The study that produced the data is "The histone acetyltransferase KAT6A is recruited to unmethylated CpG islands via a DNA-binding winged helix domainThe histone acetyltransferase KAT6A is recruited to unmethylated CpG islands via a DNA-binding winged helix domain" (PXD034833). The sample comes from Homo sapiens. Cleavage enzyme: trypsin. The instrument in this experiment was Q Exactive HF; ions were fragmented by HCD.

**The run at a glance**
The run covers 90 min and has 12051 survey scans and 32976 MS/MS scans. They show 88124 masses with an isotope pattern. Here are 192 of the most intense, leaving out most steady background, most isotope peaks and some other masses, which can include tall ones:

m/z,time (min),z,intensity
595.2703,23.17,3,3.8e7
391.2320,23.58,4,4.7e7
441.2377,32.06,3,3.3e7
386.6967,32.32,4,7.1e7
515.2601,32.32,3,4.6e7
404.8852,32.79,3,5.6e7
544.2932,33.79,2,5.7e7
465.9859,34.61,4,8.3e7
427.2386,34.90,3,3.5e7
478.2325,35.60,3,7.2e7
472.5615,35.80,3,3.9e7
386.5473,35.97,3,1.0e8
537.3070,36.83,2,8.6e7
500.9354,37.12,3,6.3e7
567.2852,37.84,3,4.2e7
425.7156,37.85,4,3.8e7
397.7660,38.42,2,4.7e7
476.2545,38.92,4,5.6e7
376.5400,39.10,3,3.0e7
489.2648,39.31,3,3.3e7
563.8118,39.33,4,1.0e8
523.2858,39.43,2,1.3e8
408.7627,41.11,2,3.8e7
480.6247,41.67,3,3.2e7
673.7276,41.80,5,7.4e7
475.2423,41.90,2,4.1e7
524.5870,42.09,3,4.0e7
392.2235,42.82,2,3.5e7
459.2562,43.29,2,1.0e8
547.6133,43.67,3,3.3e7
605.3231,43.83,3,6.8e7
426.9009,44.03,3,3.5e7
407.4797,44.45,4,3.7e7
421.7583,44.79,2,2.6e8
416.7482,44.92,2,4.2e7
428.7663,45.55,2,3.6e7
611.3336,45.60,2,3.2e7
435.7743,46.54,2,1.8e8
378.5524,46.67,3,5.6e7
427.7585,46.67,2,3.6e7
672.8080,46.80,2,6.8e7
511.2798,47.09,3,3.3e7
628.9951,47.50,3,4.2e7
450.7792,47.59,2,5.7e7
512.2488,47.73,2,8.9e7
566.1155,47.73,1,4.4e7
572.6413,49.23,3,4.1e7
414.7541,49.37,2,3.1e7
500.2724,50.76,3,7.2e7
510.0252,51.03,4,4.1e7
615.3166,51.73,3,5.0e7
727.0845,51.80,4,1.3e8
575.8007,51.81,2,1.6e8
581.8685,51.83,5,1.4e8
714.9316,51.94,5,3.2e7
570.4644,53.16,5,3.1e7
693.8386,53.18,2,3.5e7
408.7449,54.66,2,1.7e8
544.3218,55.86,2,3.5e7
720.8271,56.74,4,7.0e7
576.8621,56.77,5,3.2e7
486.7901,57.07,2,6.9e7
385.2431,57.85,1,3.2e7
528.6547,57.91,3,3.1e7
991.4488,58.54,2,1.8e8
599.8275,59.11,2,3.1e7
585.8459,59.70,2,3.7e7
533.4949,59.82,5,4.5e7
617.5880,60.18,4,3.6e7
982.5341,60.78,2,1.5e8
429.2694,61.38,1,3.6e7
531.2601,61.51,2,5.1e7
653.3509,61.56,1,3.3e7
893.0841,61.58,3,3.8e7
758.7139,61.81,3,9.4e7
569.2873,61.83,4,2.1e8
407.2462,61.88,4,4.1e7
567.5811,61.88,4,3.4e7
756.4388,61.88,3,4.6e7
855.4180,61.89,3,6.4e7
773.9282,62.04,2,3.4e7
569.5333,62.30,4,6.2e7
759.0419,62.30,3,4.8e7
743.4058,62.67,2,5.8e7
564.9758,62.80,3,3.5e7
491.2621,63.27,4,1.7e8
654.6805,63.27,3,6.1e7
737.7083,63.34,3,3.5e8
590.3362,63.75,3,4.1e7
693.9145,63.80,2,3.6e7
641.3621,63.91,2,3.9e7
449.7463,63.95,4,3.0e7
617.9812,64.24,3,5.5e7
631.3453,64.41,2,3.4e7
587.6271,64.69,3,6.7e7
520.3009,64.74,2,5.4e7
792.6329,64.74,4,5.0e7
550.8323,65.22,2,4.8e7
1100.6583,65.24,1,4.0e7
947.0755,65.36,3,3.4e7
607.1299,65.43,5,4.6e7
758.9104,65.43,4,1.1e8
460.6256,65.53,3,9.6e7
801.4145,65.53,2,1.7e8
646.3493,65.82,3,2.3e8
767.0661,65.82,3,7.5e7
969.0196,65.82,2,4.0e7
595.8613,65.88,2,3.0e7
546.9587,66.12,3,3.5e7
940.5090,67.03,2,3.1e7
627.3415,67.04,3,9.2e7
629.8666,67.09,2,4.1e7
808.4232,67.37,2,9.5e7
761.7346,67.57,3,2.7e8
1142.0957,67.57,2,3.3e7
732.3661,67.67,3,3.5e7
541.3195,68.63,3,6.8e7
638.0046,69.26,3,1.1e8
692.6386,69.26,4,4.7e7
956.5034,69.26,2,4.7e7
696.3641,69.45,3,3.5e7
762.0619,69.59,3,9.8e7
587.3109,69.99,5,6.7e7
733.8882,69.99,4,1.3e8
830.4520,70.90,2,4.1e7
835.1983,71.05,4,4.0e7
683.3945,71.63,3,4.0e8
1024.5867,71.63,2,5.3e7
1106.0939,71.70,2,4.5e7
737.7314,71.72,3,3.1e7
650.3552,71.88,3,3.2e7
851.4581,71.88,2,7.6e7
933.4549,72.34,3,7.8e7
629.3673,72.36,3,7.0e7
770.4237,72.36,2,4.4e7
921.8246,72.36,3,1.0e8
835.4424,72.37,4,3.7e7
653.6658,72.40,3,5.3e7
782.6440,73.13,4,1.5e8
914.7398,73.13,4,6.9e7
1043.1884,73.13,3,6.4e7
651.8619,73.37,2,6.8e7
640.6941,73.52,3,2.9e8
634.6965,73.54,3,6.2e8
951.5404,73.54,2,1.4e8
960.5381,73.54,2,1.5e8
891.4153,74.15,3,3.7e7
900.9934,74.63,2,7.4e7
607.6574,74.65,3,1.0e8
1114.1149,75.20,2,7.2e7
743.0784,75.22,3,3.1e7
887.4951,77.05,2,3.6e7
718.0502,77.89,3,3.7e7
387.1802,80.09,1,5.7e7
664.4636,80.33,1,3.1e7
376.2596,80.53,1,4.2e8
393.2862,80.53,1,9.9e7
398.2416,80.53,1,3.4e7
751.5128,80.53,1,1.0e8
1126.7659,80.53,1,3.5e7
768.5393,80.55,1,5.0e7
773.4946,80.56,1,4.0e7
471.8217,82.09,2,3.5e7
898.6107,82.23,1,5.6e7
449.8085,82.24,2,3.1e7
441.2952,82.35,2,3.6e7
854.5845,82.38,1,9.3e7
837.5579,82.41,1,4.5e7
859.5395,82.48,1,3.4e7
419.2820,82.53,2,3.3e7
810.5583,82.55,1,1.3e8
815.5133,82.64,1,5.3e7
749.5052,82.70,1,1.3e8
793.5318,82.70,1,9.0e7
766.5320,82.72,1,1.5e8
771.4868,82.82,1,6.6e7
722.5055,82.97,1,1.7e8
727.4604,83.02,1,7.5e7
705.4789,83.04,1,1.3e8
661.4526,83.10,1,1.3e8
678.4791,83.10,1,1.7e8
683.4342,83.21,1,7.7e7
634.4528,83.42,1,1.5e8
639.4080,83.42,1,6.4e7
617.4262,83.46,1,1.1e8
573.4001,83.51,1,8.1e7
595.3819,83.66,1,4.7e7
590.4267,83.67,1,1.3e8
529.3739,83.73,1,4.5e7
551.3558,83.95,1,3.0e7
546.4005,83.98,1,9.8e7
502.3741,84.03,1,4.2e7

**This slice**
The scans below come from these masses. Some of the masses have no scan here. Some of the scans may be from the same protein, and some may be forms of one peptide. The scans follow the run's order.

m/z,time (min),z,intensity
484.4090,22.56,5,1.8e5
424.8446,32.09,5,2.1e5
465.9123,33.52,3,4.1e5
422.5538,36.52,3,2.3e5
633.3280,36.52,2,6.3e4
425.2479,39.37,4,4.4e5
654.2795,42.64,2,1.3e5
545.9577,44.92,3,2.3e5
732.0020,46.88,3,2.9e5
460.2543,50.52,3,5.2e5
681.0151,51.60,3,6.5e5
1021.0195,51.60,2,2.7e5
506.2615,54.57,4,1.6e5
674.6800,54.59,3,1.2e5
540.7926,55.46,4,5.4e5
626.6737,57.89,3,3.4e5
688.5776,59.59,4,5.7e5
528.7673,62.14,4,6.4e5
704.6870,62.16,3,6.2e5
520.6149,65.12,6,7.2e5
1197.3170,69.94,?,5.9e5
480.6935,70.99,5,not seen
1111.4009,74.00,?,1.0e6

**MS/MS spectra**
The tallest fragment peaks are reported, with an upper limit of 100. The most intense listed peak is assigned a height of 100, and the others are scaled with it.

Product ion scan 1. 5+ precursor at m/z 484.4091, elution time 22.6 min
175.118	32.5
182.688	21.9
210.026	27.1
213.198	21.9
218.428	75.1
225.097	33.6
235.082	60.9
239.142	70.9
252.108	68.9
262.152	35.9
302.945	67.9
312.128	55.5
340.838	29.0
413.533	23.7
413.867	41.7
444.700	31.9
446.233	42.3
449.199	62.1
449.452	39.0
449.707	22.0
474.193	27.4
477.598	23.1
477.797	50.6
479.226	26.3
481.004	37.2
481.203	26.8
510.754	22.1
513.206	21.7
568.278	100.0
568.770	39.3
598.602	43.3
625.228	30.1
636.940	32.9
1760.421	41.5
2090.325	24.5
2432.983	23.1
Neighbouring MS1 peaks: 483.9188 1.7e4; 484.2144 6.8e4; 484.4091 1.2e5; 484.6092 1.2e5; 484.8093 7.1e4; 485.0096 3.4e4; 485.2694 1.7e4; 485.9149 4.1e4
Peak assignments:
| m/z | ion |
|---|---|
| 175.118 | y1 |
| 262.152 | y2 |
| 239.142 | y4++ |
| 446.233 | y7++ |
| 510.754 | y8++ |
| 340.838 | y8+++ |
| 568.278 | y9++ |
| 598.602 | y14+++ |
| 636.940 | y15+++ |
| 252.108 | b2 |
| 625.228 | b6 |
| 513.206 | b9++ |
| 235.082 | b2-NH3 |
| 481.004 | parent-NH3^5 |
| 225.097 | int HS |
| 481.203 | parent-NH3^5 iso1 |
Peptide: NHSGNDERDEEDEERESKSR - firm, 99%
Source protein: PHD finger protein 6 (PHF6, Q8IWS0)

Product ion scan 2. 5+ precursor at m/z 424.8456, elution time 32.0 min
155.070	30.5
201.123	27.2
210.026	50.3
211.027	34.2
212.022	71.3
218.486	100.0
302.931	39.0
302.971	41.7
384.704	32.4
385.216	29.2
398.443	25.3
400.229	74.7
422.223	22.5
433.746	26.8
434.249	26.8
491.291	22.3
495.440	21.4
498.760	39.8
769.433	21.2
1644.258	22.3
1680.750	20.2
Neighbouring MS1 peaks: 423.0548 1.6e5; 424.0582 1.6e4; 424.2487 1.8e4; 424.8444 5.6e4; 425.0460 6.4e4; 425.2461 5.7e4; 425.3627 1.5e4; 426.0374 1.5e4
Peak assignments:
| m/z | ion |
|---|---|
| 400.229 | y3 |
| 769.433 | b8 |
| 385.216 | b8++ |
| 433.746 | b9++ |
| 384.704 | y6-H2O++ |
| 498.760 | y8-NH3++ |
| 434.249 | b9++ iso1 |
Peptide: SAKRPSAAPIKQVEEKPQR - tentative, 60%; else anything else - tentative, 40%
Source protein: Cytoskeleton-associated protein 5 (CKAP5, Q14008), if the peptide is right

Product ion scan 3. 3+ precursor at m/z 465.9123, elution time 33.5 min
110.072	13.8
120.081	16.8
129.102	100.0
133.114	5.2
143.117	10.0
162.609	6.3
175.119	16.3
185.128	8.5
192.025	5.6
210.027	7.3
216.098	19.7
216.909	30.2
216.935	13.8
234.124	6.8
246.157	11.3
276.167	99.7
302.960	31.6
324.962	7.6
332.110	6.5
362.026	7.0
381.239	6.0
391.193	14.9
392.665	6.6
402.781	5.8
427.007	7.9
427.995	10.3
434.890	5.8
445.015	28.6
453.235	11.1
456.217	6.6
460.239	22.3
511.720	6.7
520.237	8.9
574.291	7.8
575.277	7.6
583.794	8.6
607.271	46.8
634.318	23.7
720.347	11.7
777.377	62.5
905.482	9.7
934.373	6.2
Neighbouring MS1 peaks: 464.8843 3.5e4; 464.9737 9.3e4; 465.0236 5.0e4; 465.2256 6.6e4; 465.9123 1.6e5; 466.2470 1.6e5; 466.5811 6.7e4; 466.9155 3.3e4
Peak assignments:
| m/z | ion |
|---|---|
| 175.119 | y1 |
| 276.167 | y2 |
| 391.193 | y3 |
| 520.237 | y4 |
| 607.271 | y5 |
| 720.347 | y6 |
| 777.377 | y7 |
| 453.235 | y8++ |
| 583.794 | y10++ |
| 634.318 | y11++ |
| 575.277 | y10-NH3++ |
| 460.239 | parent-NH3+++ |
| 216.098 | int TN |
| 332.110 | int SED |
| 120.081 | imm F |
Peptide: KTNFKGLSEDTR - firm, 99%
Source protein: PHD finger protein 6 (PHF6, Q8IWS0)

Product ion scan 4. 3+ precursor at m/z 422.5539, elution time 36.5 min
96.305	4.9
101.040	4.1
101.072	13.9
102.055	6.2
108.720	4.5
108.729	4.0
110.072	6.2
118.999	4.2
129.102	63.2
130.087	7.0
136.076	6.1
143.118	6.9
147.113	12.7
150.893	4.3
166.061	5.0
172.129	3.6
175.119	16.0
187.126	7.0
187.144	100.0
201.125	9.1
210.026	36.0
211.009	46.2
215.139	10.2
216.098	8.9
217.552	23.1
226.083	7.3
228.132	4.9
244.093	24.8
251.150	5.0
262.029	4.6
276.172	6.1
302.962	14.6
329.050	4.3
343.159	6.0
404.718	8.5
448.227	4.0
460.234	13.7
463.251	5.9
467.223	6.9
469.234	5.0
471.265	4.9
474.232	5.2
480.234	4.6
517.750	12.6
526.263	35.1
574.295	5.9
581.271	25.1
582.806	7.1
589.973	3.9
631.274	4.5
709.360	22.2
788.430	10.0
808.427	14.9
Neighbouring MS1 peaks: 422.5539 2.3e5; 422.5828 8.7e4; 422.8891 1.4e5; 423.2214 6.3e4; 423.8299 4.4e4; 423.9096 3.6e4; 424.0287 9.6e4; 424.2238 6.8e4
Peak assignments:
| m/z | ion |
|---|---|
| 175.119 | y1 |
| 467.223 | y3 |
| 581.271 | y4 |
| 709.360 | y5 |
| 808.427 | y6 |
| 404.718 | y6++ |
| 469.234 | y7++ |
| 526.263 | y8++ |
| 582.806 | y9++ |
| 215.139 | b2 |
| 460.234 | y7-H2O++ |
| 517.750 | y8-NH3++ |
| 574.295 | y9-NH3++ |
| 187.144 | a2 |
| 216.098 | int NE-CO |
| 226.083 | int NE-H2O |
| 228.132 | int LN |
| 244.093 | int NE |
| 343.159 | int NEV |
| 102.055 | imm E |
| 136.076 | imm Y |
Peptide: TLNEVKNYER - firm, 99%
Source protein: Serine/threonine-protein kinase RIO1 (RIOK1, Q9BRS2)

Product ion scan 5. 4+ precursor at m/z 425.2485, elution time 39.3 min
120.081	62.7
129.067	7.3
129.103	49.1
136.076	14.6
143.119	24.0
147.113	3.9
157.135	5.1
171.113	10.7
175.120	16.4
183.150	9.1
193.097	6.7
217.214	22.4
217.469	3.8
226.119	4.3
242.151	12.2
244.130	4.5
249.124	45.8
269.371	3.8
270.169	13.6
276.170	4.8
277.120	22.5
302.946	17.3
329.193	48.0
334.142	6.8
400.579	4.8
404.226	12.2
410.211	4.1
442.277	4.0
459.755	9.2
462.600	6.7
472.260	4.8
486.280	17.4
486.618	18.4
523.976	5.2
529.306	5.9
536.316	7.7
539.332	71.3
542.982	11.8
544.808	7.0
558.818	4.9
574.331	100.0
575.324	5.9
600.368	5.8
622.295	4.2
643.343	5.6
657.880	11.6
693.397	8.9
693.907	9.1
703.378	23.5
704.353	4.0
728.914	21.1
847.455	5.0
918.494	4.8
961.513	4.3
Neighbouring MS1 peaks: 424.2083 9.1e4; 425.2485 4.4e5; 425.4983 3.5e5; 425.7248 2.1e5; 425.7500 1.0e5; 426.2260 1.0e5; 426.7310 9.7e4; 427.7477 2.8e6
Peak assignments:
| m/z | ion |
|---|---|
| 175.120 | y1 |
| 329.193 | y3 |
| 442.277 | y4 |
| 539.332 | y5 |
| 270.169 | y5++ |
| 536.316 | y9++ |
| 600.368 | y10++ |
| 400.579 | y10+++ |
| 657.880 | y11++ |
| 693.397 | y12++ |
| 462.600 | y12+++ |
| 728.914 | y13++ |
| 486.280 | y13+++ |
| 523.976 | y14+++ |
| 542.982 | y15+++ |
| 129.067 | b2 |
| 242.151 | b3 |
| 143.119 | int GL-CO |
| 171.113 | int GL |
| 244.130 | int DK |
| 249.124 | int EF-CO |
| 276.170 | int FK |
| 277.120 | int EF |
| 120.081 | imm F |
| 486.618 | y13+++ iso1 |
Peptide: AGLAADKKEFKPLPGR - firm, 99%
Source protein: Cytoskeleton-associated protein 5 (CKAP5, Q14008)

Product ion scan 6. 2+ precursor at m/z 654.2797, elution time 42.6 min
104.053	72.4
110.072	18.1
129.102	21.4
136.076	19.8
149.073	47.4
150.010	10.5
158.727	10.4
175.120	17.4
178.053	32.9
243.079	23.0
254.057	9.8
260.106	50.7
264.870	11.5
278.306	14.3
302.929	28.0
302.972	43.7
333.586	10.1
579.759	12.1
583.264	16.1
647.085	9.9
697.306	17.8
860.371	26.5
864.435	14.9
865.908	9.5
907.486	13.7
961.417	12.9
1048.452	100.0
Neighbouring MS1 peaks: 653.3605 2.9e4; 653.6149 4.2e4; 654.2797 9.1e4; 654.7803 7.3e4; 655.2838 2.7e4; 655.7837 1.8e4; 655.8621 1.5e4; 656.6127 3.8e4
Peak assignments:
| m/z | ion |
|---|---|
| 175.120 | y1 |
| 583.264 | y4 |
| 697.306 | y5 |
| 860.371 | y6 |
| 961.417 | y7 |
| 1048.452 | y8 |
| 260.106 | b2 |
| 579.759 | y9-H2O++ |
| 243.079 | b2-NH3 |
| 104.053 | imm M |
| 136.076 | imm Y |
Peptide: MQSTYNYNMR - firm, 99%
Source protein: Double-stranded RNA-binding protein Staufen homolog 1 (STAU1, O95793)

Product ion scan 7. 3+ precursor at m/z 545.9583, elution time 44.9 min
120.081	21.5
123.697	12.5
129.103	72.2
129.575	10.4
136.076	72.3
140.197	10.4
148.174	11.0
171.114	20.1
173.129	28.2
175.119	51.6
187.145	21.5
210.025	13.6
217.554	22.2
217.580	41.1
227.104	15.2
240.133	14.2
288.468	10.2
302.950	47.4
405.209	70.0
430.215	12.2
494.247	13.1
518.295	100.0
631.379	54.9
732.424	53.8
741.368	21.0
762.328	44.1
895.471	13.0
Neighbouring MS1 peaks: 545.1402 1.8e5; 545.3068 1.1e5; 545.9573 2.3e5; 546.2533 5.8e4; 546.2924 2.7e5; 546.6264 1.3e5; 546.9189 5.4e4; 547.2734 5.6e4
Peak assignments:
| m/z | ion |
|---|---|
| 175.119 | y1 |
| 405.209 | y3 |
| 518.295 | y4 |
| 631.379 | y5 |
| 732.424 | y6 |
| 895.471 | y7 |
| 129.575 | b2++ |
| 741.368 | b6 |
| 240.133 | b2-H2O |
| 494.247 | b8-H2O++ |
| 227.104 | int EP |
| 136.076 | imm Y |
Peptide: KEKEPEYTLLTER - firm, 99%
Source protein: Double-stranded RNA-binding protein Staufen homolog 1 (STAU1, O95793)

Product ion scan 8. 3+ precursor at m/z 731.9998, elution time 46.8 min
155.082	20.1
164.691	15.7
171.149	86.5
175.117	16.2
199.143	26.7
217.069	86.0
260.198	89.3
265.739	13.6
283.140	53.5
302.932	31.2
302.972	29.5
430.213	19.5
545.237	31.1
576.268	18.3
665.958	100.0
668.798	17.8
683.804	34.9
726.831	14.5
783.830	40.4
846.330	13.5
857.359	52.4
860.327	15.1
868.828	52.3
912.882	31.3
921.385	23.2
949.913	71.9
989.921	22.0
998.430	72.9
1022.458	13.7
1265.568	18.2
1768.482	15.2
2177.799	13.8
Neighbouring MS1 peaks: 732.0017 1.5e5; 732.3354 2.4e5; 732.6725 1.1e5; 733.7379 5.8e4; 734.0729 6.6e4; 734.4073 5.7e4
Peak assignments:
| m/z | ion |
|---|---|
| 260.198 | y2 |
| 1265.568 | y11 |
| 668.798 | y12++ |
| 783.830 | y14++ |
| 857.359 | y15++ |
| 921.385 | y16++ |
| 949.913 | y17++ |
| 998.430 | y18++ |
| 665.958 | y18+++ |
| 199.143 | b2 |
| 912.882 | y16-NH3++ |
| 989.921 | y18-NH3++ |
| 171.149 | a2 |
| 155.082 | int PG |
| 283.140 | int PGQ |
| 545.237 | int PGQFD |
Peptide: VVPGQFDDADSSDSENRDLK - good, 90%
Source protein: Serine/threonine-protein kinase RIO1 (RIOK1, Q9BRS2)

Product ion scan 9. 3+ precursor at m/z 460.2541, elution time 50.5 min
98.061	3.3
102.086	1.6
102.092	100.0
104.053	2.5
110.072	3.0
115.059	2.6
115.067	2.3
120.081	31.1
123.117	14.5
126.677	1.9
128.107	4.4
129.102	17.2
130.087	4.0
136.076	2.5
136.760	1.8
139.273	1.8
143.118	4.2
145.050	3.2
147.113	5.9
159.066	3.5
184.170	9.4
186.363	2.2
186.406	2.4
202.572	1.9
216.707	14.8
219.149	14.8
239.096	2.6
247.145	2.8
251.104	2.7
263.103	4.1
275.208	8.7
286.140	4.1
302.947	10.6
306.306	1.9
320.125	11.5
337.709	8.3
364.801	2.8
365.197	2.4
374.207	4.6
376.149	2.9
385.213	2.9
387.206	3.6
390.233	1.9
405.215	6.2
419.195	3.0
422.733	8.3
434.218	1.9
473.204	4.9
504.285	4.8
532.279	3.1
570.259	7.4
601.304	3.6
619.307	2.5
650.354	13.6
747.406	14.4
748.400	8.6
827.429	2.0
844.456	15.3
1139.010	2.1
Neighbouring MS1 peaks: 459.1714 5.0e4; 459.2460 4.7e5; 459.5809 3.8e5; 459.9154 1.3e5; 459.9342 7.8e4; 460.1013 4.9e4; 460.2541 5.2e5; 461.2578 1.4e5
Peak assignments:
| m/z | ion |
|---|---|
| 147.113 | y1 |
| 385.213 | y3 |
| 747.406 | y6 |
| 374.207 | y6++ |
| 405.215 | b3 |
| 129.102 | y1-H2O |
| 130.087 | y1-NH3 |
| 365.197 | y6-H2O++ |
| 387.206 | b3-H2O |
| 110.072 | imm H |
| 136.076 | imm Y |
Peptide: QLYNIYAKHTK - speculative, 35%; else anything else - fair, 65%
Source protein: ATP-dependent Clp protease proteolytic subunit, mitochondrial (CLPP, Q16740), if the peptide is right

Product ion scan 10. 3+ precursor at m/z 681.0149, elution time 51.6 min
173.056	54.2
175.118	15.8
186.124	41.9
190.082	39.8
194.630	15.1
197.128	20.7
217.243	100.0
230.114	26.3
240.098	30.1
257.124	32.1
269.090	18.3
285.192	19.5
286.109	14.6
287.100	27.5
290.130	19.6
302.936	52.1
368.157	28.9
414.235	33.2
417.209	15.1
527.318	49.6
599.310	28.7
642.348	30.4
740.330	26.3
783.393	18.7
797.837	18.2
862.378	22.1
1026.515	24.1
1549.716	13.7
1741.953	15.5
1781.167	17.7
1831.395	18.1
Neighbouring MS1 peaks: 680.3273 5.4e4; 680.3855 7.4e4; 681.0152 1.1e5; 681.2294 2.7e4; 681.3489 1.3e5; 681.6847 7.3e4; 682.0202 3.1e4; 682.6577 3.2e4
Peak assignments:
| m/z | ion |
|---|---|
| 190.082 | y2 |
| 417.209 | y4 |
| 186.124 | b2 |
| 285.192 | b3 |
| 414.235 | b4 |
| 527.318 | b5 |
| 642.348 | b6 |
| 1026.515 | b9 |
| 173.056 | y2-NH3 |
| 287.100 | y3-NH3 |
Peptide: GKVEIDQQQLTQQQLNGN - good, 90%
Source protein: PHD finger protein 6 (PHF6, Q8IWS0)

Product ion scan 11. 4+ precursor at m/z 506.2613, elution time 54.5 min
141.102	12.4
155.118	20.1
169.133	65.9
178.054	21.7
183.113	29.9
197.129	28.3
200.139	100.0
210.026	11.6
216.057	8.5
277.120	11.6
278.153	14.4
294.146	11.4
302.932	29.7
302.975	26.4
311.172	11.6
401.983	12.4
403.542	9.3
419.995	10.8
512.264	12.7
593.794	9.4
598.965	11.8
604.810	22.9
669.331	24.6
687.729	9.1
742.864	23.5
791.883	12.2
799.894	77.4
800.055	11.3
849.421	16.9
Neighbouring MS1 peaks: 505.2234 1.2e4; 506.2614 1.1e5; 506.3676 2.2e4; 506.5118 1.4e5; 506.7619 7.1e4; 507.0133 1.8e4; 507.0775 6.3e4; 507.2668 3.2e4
Peak assignments:
| m/z | ion |
|---|---|
| 278.153 | y2 |
| 512.264 | y4 |
| 604.810 | y11++ |
| 403.542 | y11+++ |
| 669.331 | y12++ |
| 742.864 | y13++ |
| 799.894 | y14++ |
| 849.421 | y15++ |
| 598.965 | y16+++ |
| 200.139 | a2 |
| 169.133 | int PV-CO |
| 197.129 | int PV |
| 311.172 | int PVN |
Peptide: NLPVNFEVARESGPPHMK - good, 90%
Source protein: Double-stranded RNA-binding protein Staufen homolog 1 (STAU1, O95793)

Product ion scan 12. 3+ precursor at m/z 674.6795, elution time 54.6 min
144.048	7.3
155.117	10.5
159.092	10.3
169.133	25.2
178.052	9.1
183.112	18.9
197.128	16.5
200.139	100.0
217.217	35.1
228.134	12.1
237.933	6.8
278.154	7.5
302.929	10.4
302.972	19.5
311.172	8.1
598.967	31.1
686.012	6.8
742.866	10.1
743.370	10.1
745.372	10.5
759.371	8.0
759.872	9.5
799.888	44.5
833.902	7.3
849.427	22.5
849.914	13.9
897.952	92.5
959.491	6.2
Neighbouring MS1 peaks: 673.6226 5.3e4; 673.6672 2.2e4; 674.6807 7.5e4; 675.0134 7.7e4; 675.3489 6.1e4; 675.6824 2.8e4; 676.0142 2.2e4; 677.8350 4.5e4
Same neutral mass as scan 11, at another charge and at about the same time. The peaks in common include that scan's y2, y13++, y14++, y15++ and y16+++.
Peak assignments:
| m/z | ion |
|---|---|
| 278.154 | y2 |
| 742.866 | y13++ |
| 799.888 | y14++ |
| 849.427 | y15++ |
| 897.952 | y16++ |
| 598.967 | y16+++ |
| 228.134 | b2 |
| 200.139 | a2 |
| 169.133 | int PV-CO |
| 197.128 | int PV |
| 311.172 | int PVN |
| 743.370 | y13++ iso1 |
Peptide: NLPVNFEVARESGPPHMK - good, 90%
Source protein: Double-stranded RNA-binding protein Staufen homolog 1 (STAU1, O95793)

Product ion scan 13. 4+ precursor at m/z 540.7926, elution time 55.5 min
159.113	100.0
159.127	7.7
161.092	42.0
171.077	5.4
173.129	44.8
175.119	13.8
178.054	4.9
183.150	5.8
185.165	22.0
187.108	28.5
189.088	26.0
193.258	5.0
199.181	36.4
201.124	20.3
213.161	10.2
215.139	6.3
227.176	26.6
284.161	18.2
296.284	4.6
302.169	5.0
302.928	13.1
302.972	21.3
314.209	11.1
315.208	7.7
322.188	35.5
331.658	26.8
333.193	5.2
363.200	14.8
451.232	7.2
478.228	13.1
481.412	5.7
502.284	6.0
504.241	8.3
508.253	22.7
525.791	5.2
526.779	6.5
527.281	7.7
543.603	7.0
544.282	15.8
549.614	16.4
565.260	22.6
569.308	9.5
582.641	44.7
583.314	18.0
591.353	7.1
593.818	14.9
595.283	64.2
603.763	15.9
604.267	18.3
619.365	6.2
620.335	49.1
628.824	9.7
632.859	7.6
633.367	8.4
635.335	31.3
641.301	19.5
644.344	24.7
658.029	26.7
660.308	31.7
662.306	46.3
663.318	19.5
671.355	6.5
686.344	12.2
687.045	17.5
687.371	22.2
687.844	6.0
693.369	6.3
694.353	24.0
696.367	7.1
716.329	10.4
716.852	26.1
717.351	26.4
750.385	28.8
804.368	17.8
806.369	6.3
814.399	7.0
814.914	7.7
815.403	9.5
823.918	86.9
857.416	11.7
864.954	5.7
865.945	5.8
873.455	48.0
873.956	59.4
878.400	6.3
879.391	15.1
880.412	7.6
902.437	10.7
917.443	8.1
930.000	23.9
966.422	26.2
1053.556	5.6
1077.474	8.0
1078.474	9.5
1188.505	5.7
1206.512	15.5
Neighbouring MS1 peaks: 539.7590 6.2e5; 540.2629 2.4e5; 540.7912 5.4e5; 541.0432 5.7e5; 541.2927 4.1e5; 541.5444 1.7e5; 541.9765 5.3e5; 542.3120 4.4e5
Peak assignments:
| m/z | ion |
|---|---|
| 175.119 | y1 |
| 322.188 | y2 |
| 451.232 | y3 |
| 508.253 | y4 |
| 595.283 | y5 |
| 694.353 | y6 |
| 857.416 | y7 |
| 628.824 | y10++ |
| 686.344 | y11++ |
| 750.385 | y12++ |
| 823.918 | y13++ |
| 549.614 | y13+++ |
| 873.455 | y14++ |
| 582.641 | y14+++ |
| 930.000 | y15++ |
| 620.335 | y15+++ |
| 658.029 | y16+++ |
| 687.045 | y17+++ |
| 189.088 | b2 |
| 302.169 | b3 |
| 814.914 | y13-H2O++ |
| 815.403 | y13-NH3++ |
| 171.077 | b2-H2O |
| 284.161 | b3-H2O |
| 161.092 | a2 |
| 314.209 | int SIL |
| 873.956 | y14++ iso1 |
Peptide: TSILVFKDRDKYVSGEFR - firm, 99%
Source protein: Serine/threonine-protein kinase RIO1 (RIOK1, Q9BRS2)
Looks chimeric with: SVILEC[+57.0215]LYHQNDK (3+), giving b2 187.108, y4 504.241, y5 641.301, y6 804.368, y8 1077.474

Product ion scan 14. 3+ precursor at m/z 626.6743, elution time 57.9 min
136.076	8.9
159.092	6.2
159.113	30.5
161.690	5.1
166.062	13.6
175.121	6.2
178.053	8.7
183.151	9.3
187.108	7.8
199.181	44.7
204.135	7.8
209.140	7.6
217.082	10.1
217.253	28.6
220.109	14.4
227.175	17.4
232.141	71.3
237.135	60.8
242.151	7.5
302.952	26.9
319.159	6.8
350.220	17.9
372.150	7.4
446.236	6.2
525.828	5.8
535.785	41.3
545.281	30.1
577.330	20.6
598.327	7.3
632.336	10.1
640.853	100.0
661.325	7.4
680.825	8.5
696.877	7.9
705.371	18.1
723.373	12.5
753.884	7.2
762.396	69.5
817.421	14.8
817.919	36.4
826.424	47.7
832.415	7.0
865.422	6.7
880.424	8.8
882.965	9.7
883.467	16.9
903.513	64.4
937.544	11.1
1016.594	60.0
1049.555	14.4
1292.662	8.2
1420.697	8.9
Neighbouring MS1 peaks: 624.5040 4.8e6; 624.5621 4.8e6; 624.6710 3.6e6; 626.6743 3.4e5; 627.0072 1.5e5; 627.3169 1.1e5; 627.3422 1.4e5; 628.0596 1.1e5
Peak assignments:
| m/z | ion |
|---|---|
| 175.121 | y1 |
| 232.141 | y2 |
| 446.236 | y4 |
| 535.785 | y9++ |
| 640.853 | y11++ |
| 705.371 | y12++ |
| 762.396 | y13++ |
| 826.424 | y14++ |
| 882.965 | y15++ |
| 227.175 | b2 |
| 598.327 | b5 |
| 632.336 | y11-NH3++ |
| 753.884 | y13-NH3++ |
| 817.421 | y14-H2O++ |
| 817.919 | y14-NH3++ |
| 199.181 | a2 |
| 242.151 | int LQ |
| 372.150 | int QNE |
| 883.467 | y15++ iso1 |
Peptide: ILQNEPLPERLEVN[+0.9840]GR - firm, 99%
Source protein: Double-stranded RNA-binding protein Staufen homolog 1 (STAU1, O95793)

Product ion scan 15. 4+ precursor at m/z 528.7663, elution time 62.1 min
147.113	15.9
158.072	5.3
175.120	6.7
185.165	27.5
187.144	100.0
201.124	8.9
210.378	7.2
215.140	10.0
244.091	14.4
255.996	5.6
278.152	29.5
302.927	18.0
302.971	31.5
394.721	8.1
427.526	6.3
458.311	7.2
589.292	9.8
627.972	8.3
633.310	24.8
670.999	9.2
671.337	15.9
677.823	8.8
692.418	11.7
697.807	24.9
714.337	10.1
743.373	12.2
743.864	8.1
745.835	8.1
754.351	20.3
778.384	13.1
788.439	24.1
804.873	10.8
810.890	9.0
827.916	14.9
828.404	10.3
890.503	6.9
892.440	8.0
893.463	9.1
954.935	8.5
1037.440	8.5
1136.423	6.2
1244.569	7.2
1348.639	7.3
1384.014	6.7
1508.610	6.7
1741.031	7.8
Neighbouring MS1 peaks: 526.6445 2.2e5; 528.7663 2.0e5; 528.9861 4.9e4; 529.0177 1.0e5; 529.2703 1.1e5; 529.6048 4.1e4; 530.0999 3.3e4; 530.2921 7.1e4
Compared with scan 4, this peptide measures about 846.40 Da heavier. The peaks in common include scan 4's b2. Shifted by that mass, divided by the ion's charge: that scan's y6++ to 827.916 (y13++ here), y7++ to 892.440 (y14++ here).
Peak assignments:
| m/z | ion |
|---|---|
| 147.113 | y1 |
| 278.152 | y2 |
| 714.337 | y11++ |
| 778.384 | y12++ |
| 827.916 | y13++ |
| 892.440 | y14++ |
| 633.310 | y15+++ |
| 670.999 | y16+++ |
| 215.140 | b2 |
| 804.873 | b13++ |
| 187.144 | a2 |
| 671.337 | y16+++ iso1 |
Peptide: TLNEVKNYERDMDIIMK - firm, 99%
Source protein: Serine/threonine-protein kinase RIO1 (RIOK1, Q9BRS2)

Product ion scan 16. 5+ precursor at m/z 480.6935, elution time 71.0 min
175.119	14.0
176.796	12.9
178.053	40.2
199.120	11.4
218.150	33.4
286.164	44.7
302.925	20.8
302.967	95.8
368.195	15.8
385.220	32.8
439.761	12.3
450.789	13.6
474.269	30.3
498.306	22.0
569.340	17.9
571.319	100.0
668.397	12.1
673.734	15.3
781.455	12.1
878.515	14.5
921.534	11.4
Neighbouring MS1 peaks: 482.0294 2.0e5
Peak assignments:
| m/z | ion |
|---|---|
| 175.119 | y1 |
| 474.269 | y4 |
| 571.319 | y5 |
| 286.164 | y5++ |
| 781.455 | y7 |
| 878.515 | y8 |
| 439.761 | y8++ |
| 385.220 | b4 |
| 498.306 | b5 |
| 569.340 | b6 |
| 368.195 | b4-NH3 |
Peptide: KNAAIAVLEELKKLPPLPAVER - good, 90%
Source protein: Double-stranded RNA-binding protein Staufen homolog 1 (STAU1, O95793)

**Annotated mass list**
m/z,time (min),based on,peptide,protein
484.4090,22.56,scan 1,NHSGNDERDEEDEERESKSR,PHF6
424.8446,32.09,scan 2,SAKRPSAAPIKQVEEKPQR (uncertain),"CKAP5, if the peptide is right"
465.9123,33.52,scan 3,KTNFKGLSEDTR,PHF6
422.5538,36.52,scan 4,TLNEVKNYER,RIOK1
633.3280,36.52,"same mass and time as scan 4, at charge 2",TLNEVKNYER,RIOK1
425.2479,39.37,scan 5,AGLAADKKEFKPLPGR,CKAP5
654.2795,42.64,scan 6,MQSTYNYNMR,STAU1
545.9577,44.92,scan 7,KEKEPEYTLLTER,STAU1
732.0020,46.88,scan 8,VVPGQFDDADSSDSENRDLK,RIOK1
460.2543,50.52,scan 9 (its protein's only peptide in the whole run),QLYNIYAKHTK (only a guess),"CLPP, if the peptide is right (rests on one peptide)"
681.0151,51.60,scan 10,GKVEIDQQQLTQQQLNGN,PHF6
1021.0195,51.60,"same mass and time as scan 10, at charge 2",GKVEIDQQQLTQQQLNGN,PHF6
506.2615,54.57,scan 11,NLPVNFEVARESGPPHMK,STAU1
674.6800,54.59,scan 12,NLPVNFEVARESGPPHMK,STAU1
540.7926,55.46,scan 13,TSILVFKDRDKYVSGEFR,RIOK1
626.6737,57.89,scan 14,ILQNEPLPERLEVN[+0.9840]GR,STAU1
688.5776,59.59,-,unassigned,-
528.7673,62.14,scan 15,TLNEVKNYERDMDIIMK,RIOK1
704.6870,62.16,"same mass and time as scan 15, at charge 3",TLNEVKNYERDMDIIMK,RIOK1
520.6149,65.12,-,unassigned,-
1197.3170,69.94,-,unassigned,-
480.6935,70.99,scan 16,KNAAIAVLEELKKLPPLPAVER,STAU1
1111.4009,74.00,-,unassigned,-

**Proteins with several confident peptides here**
- Scans 1, 3 and 10: 3 peptides of PHD finger protein 6 (PHF6, Q8IWS0). These scans cover residues 169-180 and 328-365 of its 365 residues.
- Scans 4, 8, 13 and 15: 4 peptides of Serine/threonine-protein kinase RIO1 (RIOK1, Q9BRS2). These scans cover residues 11-30, 212-229 and 433-449 of its 568 residues.
- Scans 6, 7, 11, 12, 14 and 16: 5 peptides of Double-stranded RNA-binding protein Staufen homolog 1 (STAU1, O95793). These scans cover residues 99-108, 159-174, 197-214, 239-260 and 299-311 of its 577 residues.